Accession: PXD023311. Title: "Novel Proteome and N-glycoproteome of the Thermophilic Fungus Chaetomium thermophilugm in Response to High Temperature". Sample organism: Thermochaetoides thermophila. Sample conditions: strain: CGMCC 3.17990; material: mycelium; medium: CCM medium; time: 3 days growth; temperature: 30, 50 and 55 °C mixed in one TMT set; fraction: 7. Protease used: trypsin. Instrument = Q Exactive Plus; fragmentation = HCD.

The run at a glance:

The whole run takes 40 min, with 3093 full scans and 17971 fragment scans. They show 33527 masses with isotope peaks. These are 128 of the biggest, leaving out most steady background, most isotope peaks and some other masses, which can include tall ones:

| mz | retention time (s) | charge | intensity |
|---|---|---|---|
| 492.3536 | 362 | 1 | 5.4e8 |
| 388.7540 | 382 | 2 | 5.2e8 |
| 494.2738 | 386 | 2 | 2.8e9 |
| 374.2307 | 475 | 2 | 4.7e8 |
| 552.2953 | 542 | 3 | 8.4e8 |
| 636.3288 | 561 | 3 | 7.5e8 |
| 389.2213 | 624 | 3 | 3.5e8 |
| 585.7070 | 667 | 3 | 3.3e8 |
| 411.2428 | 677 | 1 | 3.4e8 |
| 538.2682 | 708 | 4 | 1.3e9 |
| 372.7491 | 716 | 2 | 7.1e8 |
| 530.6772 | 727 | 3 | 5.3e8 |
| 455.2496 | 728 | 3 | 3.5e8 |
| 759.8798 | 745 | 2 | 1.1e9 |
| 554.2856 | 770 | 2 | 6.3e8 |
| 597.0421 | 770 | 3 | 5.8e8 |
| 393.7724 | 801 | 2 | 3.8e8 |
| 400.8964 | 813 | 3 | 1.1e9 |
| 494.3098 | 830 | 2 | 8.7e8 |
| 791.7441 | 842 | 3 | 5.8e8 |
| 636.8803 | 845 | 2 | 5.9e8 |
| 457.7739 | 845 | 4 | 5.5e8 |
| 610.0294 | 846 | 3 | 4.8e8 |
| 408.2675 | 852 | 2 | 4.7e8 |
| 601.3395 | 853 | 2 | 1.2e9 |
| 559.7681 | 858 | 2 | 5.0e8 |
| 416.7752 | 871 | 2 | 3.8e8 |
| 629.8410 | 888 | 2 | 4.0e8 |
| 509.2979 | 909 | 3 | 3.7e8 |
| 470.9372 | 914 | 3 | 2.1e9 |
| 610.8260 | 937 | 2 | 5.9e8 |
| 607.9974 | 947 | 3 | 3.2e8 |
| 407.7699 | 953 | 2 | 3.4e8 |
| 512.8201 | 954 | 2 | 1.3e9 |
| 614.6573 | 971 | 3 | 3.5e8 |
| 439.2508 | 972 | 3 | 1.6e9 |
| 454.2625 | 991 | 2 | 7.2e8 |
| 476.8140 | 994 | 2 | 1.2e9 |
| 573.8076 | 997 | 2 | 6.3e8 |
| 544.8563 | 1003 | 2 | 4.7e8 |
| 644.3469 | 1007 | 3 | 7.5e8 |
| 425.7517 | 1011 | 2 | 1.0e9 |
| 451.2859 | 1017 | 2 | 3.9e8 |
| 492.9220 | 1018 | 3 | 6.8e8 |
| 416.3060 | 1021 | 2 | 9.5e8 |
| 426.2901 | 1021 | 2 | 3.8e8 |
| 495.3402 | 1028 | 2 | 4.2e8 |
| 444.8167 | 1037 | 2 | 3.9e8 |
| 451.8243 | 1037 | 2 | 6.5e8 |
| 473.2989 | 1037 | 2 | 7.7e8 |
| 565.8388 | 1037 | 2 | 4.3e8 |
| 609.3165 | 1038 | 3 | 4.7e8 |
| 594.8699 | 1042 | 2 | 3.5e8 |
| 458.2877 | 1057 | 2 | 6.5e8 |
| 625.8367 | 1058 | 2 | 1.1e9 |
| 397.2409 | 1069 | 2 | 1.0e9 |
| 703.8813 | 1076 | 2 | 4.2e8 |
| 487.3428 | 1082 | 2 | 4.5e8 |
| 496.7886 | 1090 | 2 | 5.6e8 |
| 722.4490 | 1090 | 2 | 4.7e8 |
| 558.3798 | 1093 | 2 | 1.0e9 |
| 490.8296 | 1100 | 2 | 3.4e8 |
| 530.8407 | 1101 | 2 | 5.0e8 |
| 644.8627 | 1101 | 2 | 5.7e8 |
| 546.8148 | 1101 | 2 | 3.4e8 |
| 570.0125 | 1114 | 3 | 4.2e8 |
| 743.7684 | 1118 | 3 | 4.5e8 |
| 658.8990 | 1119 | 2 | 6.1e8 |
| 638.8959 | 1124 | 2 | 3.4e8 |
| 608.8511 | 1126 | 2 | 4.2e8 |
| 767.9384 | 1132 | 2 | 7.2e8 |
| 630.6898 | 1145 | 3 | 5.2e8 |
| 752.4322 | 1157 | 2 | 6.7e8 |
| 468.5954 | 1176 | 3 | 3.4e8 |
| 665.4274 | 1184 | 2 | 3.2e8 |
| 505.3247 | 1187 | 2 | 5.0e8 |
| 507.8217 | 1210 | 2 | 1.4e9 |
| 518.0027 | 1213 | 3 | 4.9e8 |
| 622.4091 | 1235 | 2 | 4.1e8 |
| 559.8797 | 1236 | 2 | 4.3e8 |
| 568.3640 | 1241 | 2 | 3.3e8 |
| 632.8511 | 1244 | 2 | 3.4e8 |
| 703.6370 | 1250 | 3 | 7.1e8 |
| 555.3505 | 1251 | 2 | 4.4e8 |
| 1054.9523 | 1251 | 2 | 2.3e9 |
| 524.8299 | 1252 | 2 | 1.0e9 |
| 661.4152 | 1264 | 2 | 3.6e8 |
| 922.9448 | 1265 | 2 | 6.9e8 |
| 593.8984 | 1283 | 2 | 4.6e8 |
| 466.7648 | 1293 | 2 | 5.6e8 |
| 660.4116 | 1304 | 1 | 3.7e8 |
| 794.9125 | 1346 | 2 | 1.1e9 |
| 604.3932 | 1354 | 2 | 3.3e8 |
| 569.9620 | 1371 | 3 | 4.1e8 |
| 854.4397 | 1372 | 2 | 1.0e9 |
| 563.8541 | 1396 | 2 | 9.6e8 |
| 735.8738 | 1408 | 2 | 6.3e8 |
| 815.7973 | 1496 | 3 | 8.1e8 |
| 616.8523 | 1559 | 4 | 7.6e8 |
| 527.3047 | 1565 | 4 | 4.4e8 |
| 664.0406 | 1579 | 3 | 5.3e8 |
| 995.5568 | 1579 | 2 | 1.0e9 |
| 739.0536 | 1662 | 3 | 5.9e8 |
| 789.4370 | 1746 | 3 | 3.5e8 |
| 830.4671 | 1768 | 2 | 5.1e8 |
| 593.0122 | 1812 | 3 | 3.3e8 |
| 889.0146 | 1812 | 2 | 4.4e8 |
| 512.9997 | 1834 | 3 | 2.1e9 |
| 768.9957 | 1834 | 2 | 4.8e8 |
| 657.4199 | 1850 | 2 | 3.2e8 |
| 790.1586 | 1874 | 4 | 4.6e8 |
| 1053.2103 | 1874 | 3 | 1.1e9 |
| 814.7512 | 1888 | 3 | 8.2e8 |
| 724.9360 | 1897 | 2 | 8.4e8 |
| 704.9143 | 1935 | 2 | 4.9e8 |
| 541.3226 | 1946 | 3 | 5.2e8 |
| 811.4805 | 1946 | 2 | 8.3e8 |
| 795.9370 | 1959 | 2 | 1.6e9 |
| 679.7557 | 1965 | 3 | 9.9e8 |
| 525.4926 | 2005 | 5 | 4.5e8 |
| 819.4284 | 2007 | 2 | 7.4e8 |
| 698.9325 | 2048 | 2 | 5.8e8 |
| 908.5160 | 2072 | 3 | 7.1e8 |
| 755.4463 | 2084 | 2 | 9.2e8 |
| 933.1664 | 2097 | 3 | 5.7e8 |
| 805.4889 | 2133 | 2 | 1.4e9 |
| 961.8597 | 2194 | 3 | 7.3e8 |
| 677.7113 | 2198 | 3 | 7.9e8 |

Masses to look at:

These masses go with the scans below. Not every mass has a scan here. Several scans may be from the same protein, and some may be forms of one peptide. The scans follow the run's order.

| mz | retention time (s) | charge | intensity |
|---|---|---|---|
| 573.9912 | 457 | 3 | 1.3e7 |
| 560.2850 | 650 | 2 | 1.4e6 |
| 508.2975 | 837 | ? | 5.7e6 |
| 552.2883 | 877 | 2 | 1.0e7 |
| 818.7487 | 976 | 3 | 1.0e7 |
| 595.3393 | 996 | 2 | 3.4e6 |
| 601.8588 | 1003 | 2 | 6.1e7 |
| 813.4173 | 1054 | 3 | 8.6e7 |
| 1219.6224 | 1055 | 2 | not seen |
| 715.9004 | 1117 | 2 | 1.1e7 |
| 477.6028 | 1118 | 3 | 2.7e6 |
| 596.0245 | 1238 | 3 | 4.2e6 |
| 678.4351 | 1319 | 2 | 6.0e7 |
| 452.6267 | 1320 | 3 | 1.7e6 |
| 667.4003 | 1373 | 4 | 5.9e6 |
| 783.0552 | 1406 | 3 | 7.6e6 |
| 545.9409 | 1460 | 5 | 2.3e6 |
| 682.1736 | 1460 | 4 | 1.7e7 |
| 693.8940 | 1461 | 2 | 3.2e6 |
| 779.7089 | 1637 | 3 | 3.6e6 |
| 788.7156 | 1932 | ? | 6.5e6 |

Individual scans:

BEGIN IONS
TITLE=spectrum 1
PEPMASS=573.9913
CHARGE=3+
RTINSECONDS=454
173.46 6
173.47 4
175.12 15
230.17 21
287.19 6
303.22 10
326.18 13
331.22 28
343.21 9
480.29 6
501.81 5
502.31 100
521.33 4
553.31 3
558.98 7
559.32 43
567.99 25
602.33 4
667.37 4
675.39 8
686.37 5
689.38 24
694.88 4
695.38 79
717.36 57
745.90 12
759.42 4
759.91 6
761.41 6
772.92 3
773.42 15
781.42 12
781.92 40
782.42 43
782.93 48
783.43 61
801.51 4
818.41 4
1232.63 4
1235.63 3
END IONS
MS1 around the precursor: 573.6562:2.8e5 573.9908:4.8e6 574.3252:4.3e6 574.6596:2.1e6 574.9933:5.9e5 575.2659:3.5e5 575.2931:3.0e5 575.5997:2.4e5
Plausible peptides:
- (tmt)-TPSSDTTTK(tmt)PAR, probability 99%
Source protein: Putative pre-mRNA polyadenylation factor (CTHT_0031970, G0S4X1, Chaetomium thermophilum)
Peak assignments: 175.12 (y1); 230.17 (tag ion); 303.22 (a1); 326.18 (y3-17); 331.22 (b1); 343.21 (y3); 502.31 (y7^2); 567.99 (precursor-18^3); 602.33 (b4); 686.37 (y11-18^2); 689.38 (b9^2); 695.38 (y11^2); 717.36 (b5); 773.42 (b11^2); 801.51 (y5); 818.41 (b6)

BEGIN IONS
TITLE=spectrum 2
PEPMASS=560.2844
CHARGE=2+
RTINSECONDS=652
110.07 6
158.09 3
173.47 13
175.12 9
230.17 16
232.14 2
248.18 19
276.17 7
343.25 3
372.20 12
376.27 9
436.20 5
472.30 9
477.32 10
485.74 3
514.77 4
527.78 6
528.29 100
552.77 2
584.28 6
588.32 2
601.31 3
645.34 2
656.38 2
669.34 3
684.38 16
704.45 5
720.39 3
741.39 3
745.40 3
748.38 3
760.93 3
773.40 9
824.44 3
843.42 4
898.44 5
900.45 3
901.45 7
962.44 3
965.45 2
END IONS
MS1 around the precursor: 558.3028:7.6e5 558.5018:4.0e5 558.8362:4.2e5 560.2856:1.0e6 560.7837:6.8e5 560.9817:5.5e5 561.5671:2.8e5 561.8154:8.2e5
Plausible peptides:
- (tmt)-LEPDGM(ox)GR, probability 99%
Source protein: Mediator of RNA polymerase II transcription subunit 11 (MED11, G0SH09, Chaetomium thermophilum)
Peak assignments: 158.09 (y1-17); 175.12 (y1); 230.17 (tag ion); 232.14 (y2); 343.25 (b1); 372.20 (y4-64); 436.20 (y4); 472.30 (b2); 528.29 (precursor-64^2); 584.28 (y6-64); 656.38 (a4); 684.38 (b4); 741.39 (b5); 824.44 (b6-64)

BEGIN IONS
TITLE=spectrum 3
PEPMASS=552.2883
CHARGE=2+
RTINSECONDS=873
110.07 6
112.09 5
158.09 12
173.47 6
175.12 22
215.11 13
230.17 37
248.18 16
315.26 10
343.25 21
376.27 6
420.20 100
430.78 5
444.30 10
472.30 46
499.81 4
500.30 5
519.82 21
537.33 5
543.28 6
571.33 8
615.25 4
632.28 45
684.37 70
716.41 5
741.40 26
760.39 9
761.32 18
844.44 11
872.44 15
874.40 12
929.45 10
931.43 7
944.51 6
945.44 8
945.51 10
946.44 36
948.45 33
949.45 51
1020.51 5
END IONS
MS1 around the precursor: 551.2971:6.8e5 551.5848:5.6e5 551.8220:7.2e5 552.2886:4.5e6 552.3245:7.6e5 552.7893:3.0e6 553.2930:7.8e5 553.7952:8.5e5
Relative to scan 2, this peptide measures about 15.99 Da lighter. Recurring here: that scan's b1, b2, b4, b5 and y1. Moved by the same mass: that scan's y4 to 420.20.
Plausible peptides:
- (tmt)-LEPDGMGR, probability 99%
Source protein: Mediator of RNA polymerase II transcription subunit 11 (MED11, G0SH09, Chaetomium thermophilum)
Peak assignments: 112.09 (imm. R-17); 158.09 (y1-17); 175.12 (y1); 215.11 (y2-17); 230.17 (tag ion); 315.26 (a1); 343.25 (b1); 420.20 (y4); 444.30 (a2); 472.30 (b2); 543.28 (precursor-18^2); 615.25 (y6-17); 632.28 (y6); 684.37 (b4); 741.40 (b5); 761.32 (y7); 844.44 (a6); 872.44 (b6); 929.45 (b7)

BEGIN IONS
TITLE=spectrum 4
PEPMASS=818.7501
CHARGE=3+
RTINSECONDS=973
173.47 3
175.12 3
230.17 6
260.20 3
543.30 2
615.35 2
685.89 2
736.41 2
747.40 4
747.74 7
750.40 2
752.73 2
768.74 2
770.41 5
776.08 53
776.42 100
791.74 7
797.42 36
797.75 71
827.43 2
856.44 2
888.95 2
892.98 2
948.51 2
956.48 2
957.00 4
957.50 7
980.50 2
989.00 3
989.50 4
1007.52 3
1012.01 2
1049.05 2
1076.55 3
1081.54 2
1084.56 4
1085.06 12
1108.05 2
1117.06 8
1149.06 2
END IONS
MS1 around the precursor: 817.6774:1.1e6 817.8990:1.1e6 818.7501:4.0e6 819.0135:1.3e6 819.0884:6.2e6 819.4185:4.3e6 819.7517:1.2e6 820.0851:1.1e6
Plausible peptides:
- (tmt)-M(ox)TEINNK(tmt)EEM(ox)ELAQAGR, probability 90%
Source protein: AB hydrolase-1 domain-containing protein (CTHT_0024670, G0S5L4, Chaetomium thermophilum)
Peak assignments: 175.12 (y1); 230.17 (tag ion); 543.30 (b3-64); 615.35 (y6); 797.42 (precursor-64^3); 797.75 (precursor-64^3 isotope); 827.43 (y8-64); 956.48 (y9-64); 957.00 (y15-64^2); 957.50 (y15-64^2 isotope); 980.50 (y15-17^2); 989.00 (y15^2); 989.50 (y15^2 isotope); 1076.55 (b14^2)

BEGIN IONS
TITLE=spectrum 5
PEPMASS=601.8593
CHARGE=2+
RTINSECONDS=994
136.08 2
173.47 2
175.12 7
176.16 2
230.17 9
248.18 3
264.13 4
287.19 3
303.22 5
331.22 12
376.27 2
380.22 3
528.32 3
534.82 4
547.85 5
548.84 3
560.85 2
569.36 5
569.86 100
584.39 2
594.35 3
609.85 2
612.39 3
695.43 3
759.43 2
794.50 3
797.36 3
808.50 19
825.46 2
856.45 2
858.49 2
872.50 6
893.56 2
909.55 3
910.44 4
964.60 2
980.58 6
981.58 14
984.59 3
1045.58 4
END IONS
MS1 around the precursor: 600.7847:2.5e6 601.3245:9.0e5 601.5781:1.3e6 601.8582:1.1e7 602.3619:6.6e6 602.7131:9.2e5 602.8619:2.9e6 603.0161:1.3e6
Plausible peptides:
- (tmt)-TPALM(ox)VVAR, probability 90%
Source protein: AB hydrolase-1 domain-containing protein (CTHT_0024670, G0S5L4, Chaetomium thermophilum)
Peak assignments: 175.12 (y1); 230.17 (tag ion); 303.22 (a1); 331.22 (b1); 569.86 (precursor-64^2); 584.39 (a4); 612.39 (b4); 695.43 (b5-64); 759.43 (b5); 794.50 (b6-64); 808.50 (y8-64); 858.49 (b6); 872.50 (y8); 893.56 (b7-64); 964.60 (b8-64)

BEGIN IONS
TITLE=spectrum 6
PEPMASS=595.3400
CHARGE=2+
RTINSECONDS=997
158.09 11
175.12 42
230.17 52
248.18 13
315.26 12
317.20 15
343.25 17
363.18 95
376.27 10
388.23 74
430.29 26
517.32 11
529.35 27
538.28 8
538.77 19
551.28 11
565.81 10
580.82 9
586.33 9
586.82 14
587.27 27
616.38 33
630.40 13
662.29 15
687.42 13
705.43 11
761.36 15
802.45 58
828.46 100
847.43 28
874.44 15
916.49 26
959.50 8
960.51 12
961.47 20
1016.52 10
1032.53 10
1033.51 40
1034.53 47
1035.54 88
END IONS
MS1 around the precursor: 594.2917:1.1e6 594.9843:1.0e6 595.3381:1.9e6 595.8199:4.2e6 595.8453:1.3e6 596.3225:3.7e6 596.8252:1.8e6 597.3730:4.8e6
Plausible peptides:
- (tmt)-LSSLGN(deam)NVR, probability 99%
Source protein: Metallo-beta-lactamase domain-containing protein (CTHT_0013210, G0S1D5, Chaetomium thermophilum)
Peak assignments: 158.09 (y1-17); 175.12 (y1); 230.17 (tag ion); 315.26 (a1); 343.25 (b1); 388.23 (y3); 430.29 (b2); 517.32 (b3); 586.33 (precursor-18^2); 586.82 (precursor-17^2); 630.40 (b4); 687.42 (b5); 802.45 (b6); 847.43 (y8); 916.49 (b7)

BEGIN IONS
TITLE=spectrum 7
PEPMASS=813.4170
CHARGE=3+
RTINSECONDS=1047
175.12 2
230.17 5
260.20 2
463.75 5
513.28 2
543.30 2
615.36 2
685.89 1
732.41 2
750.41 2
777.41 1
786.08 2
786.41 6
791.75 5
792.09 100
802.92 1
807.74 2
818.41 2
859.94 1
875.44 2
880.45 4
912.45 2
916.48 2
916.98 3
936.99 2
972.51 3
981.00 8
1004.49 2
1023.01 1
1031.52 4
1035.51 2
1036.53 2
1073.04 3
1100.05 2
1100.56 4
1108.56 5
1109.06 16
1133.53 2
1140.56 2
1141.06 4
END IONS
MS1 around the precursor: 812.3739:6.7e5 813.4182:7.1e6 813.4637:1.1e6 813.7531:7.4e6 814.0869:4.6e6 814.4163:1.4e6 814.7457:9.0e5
Against scan 4, this peptide measures about 16.00 Da lighter. Recurring here: scan 4's y1 and y6. Shifted by that mass, divided by the ion's charge: scan 4's y15^2 to 981.00.
Plausible peptides:
- (tmt)-M(ox)TEINNK(tmt)EEMELAQAGR, probability 99%
Source protein: AB hydrolase-1 domain-containing protein (CTHT_0024670, G0S5L4, Chaetomium thermophilum)
Peak assignments: 175.12 (y1); 230.17 (tag ion); 543.30 (b3-64); 615.36 (y6); 792.09 (precursor-64^3); 802.92 (y12^2); 807.74 (precursor-17^3); 859.94 (y13^2); 875.44 (y8); 912.45 (b11^2); 916.48 (y14^2); 916.98 (y14^2 isotope); 981.00 (y15^2); 1004.49 (y9); 1023.01 (y16-17^2); 1031.52 (y16^2); 1133.53 (y10)

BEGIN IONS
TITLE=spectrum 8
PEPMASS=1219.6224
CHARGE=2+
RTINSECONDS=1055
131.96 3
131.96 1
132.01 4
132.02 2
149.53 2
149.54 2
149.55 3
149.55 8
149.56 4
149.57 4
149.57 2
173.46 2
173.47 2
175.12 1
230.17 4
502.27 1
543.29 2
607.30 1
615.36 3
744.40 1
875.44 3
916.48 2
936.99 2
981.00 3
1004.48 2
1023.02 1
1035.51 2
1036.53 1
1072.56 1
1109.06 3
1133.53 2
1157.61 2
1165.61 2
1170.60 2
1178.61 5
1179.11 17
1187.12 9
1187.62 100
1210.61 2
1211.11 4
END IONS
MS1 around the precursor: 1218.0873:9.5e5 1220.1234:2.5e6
Same neutral mass as scan 7, in a different charge state and at about the same time. Shared peaks include scan 7's y1, y6, y8, y9, y10, y14^2 and y15^2.
Plausible peptides:
- (tmt)-M(ox)TEINNK(tmt)EEMELAQAGR, probability 90%
Source protein: AB hydrolase-1 domain-containing protein (CTHT_0024670, G0S5L4, Chaetomium thermophilum)
Peak assignments: 175.12 (y1); 230.17 (tag ion); 502.27 (y5); 543.29 (b3-64); 607.30 (b3); 615.36 (y6); 744.40 (y7); 875.44 (y8); 916.48 (y14^2); 981.00 (y15^2); 1004.48 (y9); 1023.02 (y16-17^2); 1133.53 (y10); 1187.62 (precursor-64^2); 1210.61 (precursor-18^2); 1211.11 (precursor-17^2)

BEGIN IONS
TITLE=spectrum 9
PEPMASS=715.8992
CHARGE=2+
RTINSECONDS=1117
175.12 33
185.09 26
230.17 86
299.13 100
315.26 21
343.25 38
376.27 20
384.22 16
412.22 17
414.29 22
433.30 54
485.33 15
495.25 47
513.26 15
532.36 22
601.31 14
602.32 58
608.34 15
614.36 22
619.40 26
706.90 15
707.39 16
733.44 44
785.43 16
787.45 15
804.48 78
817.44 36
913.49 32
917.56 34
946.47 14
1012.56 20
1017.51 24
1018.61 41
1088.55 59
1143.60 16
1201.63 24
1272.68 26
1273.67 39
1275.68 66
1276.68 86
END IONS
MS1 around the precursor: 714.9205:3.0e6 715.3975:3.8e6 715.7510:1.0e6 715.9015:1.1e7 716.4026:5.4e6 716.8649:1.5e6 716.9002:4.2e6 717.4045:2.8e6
Plausible peptides:
- (tmt)-LAAEGNQVMIR, probability 99%
Source protein: Beta-mannosidase B (CTHT_0073870, G0SHY9, Chaetomium thermophilum)
Peak assignments: 175.12 (y1); 230.17 (tag ion); 315.26 (a1); 343.25 (b1); 414.29 (b2); 485.33 (b3); 614.36 (b4); 707.39 (precursor-17^2); 785.43 (b6); 817.44 (y7); 913.49 (b7); 946.47 (y8); 1012.56 (b8); 1017.51 (y9); 1088.55 (y10); 1143.60 (b9)

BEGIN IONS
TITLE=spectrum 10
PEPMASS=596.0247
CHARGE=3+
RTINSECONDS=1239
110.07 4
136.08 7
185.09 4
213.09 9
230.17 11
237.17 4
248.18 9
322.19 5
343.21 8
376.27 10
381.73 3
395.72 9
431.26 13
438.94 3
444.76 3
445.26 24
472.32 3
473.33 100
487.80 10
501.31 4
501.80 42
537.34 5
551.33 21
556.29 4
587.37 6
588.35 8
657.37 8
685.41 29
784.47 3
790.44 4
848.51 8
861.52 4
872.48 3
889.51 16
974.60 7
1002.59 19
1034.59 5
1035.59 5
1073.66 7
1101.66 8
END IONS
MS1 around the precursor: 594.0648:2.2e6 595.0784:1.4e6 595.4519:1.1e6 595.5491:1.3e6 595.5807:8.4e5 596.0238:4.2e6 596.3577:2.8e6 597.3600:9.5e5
Plausible peptides:
- (tmt)-RQEFVIVPDPK(tmt), probability 99%
Source protein: Roadblock/LAMTOR2 domain-containing protein (CTHT_0012680, G0S183, Chaetomium thermophilum)
Peak assignments: 185.09 (PD-28 internal); 213.09 (PD internal); 230.17 (tag ion); 237.17 (y2^2); 322.19 (b3^2); 343.21 (y4^2); 376.27 (y1); 395.72 (b4^2); 445.26 (b5^2); 473.33 (y2); 501.80 (b6^2); 551.33 (b7^2); 588.35 (y3); 657.37 (b9^2); 685.41 (y4); 784.47 (y5); 790.44 (b4); 861.52 (a5); 872.48 (b5-17); 889.51 (b5); 974.60 (a6); 1002.59 (b6); 1073.66 (a7); 1101.66 (b7)

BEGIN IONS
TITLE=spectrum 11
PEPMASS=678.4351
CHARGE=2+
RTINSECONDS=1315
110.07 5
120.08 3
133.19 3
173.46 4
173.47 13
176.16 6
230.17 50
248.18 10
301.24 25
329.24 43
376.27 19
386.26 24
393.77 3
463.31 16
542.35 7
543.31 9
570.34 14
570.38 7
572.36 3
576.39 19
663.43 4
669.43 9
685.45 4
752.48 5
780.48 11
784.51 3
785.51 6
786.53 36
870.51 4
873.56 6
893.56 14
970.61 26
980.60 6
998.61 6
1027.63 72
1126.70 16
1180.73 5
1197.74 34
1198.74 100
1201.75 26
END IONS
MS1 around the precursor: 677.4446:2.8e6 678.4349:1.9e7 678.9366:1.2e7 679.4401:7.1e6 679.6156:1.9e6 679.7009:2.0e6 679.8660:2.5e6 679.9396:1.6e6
Plausible peptides:
- (tmt)-VGPSPLLSK(tmt), probability 99%
Source protein: AB hydrolase-1 domain-containing protein (CTHT_0024670, G0S5L4, Chaetomium thermophilum)
Peak assignments: 230.17 (tag ion); 301.24 (a1); 329.24 (b1); 376.27 (y1); 386.26 (b2); 393.77 (y5^2); 463.31 (y2); 542.35 (a4); 570.34 (b4); 576.39 (y3); 669.43 (precursor-18^2); 752.48 (a6); 780.48 (b6); 786.53 (y5); 873.56 (y6); 893.56 (b7); 970.61 (y7); 980.60 (b8); 1027.63 (y8)

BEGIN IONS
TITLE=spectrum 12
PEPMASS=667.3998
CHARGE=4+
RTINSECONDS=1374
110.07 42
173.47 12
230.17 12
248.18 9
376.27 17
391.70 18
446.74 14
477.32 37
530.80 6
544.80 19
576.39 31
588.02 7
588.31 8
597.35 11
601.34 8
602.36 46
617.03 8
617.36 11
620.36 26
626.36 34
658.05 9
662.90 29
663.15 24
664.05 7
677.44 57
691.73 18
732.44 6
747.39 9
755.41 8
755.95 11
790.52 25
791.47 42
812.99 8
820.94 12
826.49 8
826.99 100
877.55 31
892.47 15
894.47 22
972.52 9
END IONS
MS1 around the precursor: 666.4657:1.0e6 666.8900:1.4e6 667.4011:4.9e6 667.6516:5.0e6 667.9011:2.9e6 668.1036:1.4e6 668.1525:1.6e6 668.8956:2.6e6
Plausible peptides:
- (tmt)-TWTEVK(tmt)PPLAAHSLTVTK(tmt), probability 99%
Source protein: Elongator complex protein 2 (CTHT_0062040, G0SE12, Chaetomium thermophilum)
Peak assignments: 110.07 (imm. H); 230.17 (tag ion); 376.27 (y1); 477.32 (y2); 576.39 (y3); 597.35 (b12^3); 602.36 (b6^2); 626.36 (b13^3); 662.90 (precursor-18^4); 663.15 (precursor-17^4); 664.05 (b14^3); 677.44 (y4); 732.44 (y12^2); 747.39 (b4); 755.95 (b9^2); 790.52 (y5); 791.47 (b10^2); 826.99 (b11^2); 877.55 (y6)

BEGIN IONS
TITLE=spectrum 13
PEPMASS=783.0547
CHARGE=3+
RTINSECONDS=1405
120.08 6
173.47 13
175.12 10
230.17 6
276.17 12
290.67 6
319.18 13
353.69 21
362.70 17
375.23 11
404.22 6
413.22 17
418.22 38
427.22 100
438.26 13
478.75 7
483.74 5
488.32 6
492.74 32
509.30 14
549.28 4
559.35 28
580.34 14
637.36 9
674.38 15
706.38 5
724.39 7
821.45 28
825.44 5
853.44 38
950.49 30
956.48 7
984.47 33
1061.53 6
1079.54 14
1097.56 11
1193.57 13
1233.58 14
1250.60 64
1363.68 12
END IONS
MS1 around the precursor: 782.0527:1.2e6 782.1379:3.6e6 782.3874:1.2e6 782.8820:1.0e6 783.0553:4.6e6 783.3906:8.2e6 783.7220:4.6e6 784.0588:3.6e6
Plausible peptides:
- (tmt)-AHAAGSEMIGNEEFDAIVTR, probability 99%
Source protein: Metallo-beta-lactamase domain-containing protein (CTHT_0013210, G0S1D5, Chaetomium thermophilum)
Peak assignments: 120.08 (imm. F); 175.12 (y1); 230.17 (tag ion); 276.17 (y2); 290.67 (b4^2); 319.18 (b5^2); 353.69 (b6-18^2); 362.70 (b6^2); 375.23 (y3); 418.22 (b7-18^2); 427.22 (b7^2); 438.26 (b2); 483.74 (b8-18^2); 488.32 (y4); 492.74 (b8^2); 509.30 (b3); 549.28 (b9^2); 559.35 (y5); 580.34 (b4); 637.36 (b5); 674.38 (y6); 706.38 (b6-18); 724.39 (b6); 821.45 (y7); 825.44 (a7); 853.44 (b7); 950.49 (y8); 956.48 (a8); 984.47 (b8); 1061.53 (y9-18); 1079.54 (y9); 1097.56 (b9); 1193.57 (y10); 1233.58 (y11-17); 1250.60 (y11); 1363.68 (y12)

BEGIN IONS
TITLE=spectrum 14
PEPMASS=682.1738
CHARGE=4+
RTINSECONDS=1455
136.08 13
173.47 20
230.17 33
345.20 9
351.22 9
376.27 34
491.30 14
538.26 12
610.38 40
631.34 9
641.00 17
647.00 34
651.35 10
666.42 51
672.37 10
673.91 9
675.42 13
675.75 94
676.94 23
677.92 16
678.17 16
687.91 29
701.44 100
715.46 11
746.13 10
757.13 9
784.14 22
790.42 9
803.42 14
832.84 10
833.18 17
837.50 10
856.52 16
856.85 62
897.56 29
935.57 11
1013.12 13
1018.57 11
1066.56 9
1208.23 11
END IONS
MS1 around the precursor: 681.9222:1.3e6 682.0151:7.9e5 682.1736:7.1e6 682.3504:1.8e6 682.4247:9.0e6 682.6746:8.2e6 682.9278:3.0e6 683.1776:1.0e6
Plausible peptides:
- (tmt)-DIQGFLNK(tmt)PK(tmt)PVPIDK(tmt), probability 90%
Source protein: Small ribosomal subunit protein uS9m (CTHT_0067870, G0SGX1, Chaetomium thermophilum)
Peak assignments: 230.17 (tag ion); 345.20 (b1); 351.22 (y4^2); 376.27 (y1); 491.30 (y2); 610.38 (b10^3); 675.75 (b12^3); 677.92 (precursor-17^4); 678.17 (precursor-17^4 isotope); 687.91 (b8^2); 701.44 (y4); 784.14 (b15^3); 790.42 (b5); 897.56 (y6); 1013.12 (b12^2)

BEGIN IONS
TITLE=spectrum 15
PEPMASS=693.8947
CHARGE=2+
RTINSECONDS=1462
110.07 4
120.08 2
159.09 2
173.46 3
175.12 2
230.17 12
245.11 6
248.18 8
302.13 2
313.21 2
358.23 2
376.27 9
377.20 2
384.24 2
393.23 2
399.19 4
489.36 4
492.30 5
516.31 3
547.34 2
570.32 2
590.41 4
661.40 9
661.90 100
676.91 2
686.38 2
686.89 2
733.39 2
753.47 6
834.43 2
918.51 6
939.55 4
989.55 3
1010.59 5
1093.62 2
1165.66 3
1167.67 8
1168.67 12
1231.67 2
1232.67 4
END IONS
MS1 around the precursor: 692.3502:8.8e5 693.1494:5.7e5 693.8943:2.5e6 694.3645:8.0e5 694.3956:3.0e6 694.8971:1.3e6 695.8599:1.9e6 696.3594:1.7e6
Plausible peptides:
- (tmt)-M(ox)AWYTIK(tmt), probability 90%
Source protein: Beta-mannosidase B (CTHT_0073870, G0SHY9, Chaetomium thermophilum)
Peak assignments: 159.09 (imm. W); 230.17 (tag ion); 376.27 (y1); 377.20 (b1); 384.24 (b2-64); 489.36 (y2); 570.32 (b3-64); 590.41 (y3); 661.90 (precursor-64^2); 733.39 (b4-64); 753.47 (y4); 834.43 (b5-64); 939.55 (y5); 1010.59 (y6)

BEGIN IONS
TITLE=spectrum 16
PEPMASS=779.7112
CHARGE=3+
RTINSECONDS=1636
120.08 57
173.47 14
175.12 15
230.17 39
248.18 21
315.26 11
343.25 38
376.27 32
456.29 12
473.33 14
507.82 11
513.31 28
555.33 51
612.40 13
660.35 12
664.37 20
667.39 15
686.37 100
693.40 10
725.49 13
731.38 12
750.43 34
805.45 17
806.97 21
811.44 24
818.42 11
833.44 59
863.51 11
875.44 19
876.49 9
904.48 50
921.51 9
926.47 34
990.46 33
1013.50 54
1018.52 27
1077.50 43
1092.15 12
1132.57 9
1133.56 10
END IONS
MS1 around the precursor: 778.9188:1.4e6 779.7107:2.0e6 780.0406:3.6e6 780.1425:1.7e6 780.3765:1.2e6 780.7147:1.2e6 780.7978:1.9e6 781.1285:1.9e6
Plausible peptides:
- (tmt)-LPDMFANNQSN(deam)GSAM(ox)GPALR, probability 99%
Source protein: Protein transport protein SEC24 (CTHT_0048450, G0SB06, Chaetomium thermophilum)
Peak assignments: 120.08 (imm. F); 175.12 (y1); 230.17 (tag ion); 315.26 (a1); 343.25 (b1); 456.29 (y4); 513.31 (y5); 555.33 (b3); 660.35 (y6); 667.39 (y7-64); 686.37 (b4); 731.38 (y7); 805.45 (a5); 811.44 (y9-64); 818.42 (y8); 833.44 (b5); 875.44 (y9); 904.48 (b6); 926.47 (y10-64); 990.46 (y10); 1013.50 (y11-64); 1018.52 (b7); 1077.50 (y11); 1132.57 (b8); 1133.56 (b8 isotope)

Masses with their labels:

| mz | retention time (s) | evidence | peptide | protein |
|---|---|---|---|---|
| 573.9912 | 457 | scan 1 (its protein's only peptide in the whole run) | (tmt)-TPSSDTTTK(tmt)PAR | Putative pre-mRNA polyadenylation factor (G0S4X1) (rests on one peptide) |
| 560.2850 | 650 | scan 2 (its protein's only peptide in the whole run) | (tmt)-LEPDGM(ox)GR | MED11 (rests on one peptide) |
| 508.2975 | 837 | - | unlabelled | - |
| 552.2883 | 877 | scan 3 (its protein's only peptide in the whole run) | (tmt)-LEPDGMGR | MED11 (rests on one peptide) |
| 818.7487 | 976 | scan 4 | (tmt)-M(ox)TEINNK(tmt)EEM(ox)ELAQAGR | AB hydrolase-1 domain-containing protein (G0S5L4) |
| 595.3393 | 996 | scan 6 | (tmt)-LSSLGN(deam)NVR | Metallo-beta-lactamase domain-containing protein (G0S1D5) |
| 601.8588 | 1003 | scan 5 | (tmt)-TPALM(ox)VVAR | AB hydrolase-1 domain-containing protein (G0S5L4) |
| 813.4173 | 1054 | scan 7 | (tmt)-M(ox)TEINNK(tmt)EEMELAQAGR | AB hydrolase-1 domain-containing protein (G0S5L4) |
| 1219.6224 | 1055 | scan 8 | (tmt)-M(ox)TEINNK(tmt)EEMELAQAGR | AB hydrolase-1 domain-containing protein (G0S5L4) |
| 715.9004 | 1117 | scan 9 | (tmt)-LAAEGNQVMIR | Beta-mannosidase B (G0SHY9) |
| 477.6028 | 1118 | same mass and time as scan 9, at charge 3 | (tmt)-LAAEGNQVMIR | Beta-mannosidase B (G0SHY9) |
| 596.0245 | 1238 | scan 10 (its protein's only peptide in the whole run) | (tmt)-RQEFVIVPDPK(tmt) | Roadblock/LAMTOR2 domain-containing protein (G0S183) (rests on one peptide) |
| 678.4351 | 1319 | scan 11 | (tmt)-VGPSPLLSK(tmt) | AB hydrolase-1 domain-containing protein (G0S5L4) |
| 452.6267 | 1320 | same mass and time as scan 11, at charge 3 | (tmt)-VGPSPLLSK(tmt) | AB hydrolase-1 domain-containing protein (G0S5L4) |
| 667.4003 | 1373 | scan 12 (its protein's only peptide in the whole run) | (tmt)-TWTEVK(tmt)PPLAAHSLTVTK(tmt) | Elongator complex protein 2 (G0SE12) (rests on one peptide) |
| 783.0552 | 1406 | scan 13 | (tmt)-AHAAGSEMIGNEEFDAIVTR | Metallo-beta-lactamase domain-containing protein (G0S1D5) |
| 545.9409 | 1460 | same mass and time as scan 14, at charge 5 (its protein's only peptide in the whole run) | (tmt)-DIQGFLNK(tmt)PK(tmt)PVPIDK(tmt) | Small ribosomal subunit protein uS9m (G0SGX1) (rests on one peptide) |
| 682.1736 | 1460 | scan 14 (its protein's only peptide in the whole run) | (tmt)-DIQGFLNK(tmt)PK(tmt)PVPIDK(tmt) | Small ribosomal subunit protein uS9m (G0SGX1) (rests on one peptide) |
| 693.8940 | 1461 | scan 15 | (tmt)-M(ox)AWYTIK(tmt) | Beta-mannosidase B (G0SHY9) |
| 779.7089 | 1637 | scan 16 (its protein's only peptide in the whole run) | (tmt)-LPDMFANNQSN(deam)GSAM(ox)GPALR | Protein transport protein SEC24 (G0SB06) (rests on one peptide) |
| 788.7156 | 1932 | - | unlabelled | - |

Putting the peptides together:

- Scans 4, 5, 7, 8 and 11: 3 peptides of AB hydrolase-1 domain-containing protein (CTHT_0024670, G0S5L4, Chaetomium thermophilum). These scans cover residues 304-312, 338-354 and 359-367 of its 428 residues.
- Scans 6 and 13: 2 peptides of Metallo-beta-lactamase domain-containing protein (CTHT_0013210, G0S1D5, Chaetomium thermophilum). These scans cover residues 68-76 and 114-133 of its 287 residues.
- Scans 9 and 15: 2 peptides of Beta-mannosidase B (CTHT_0073870, G0SHY9, Chaetomium thermophilum). These scans cover residues 354-364 and 651-657 of its 858 residues.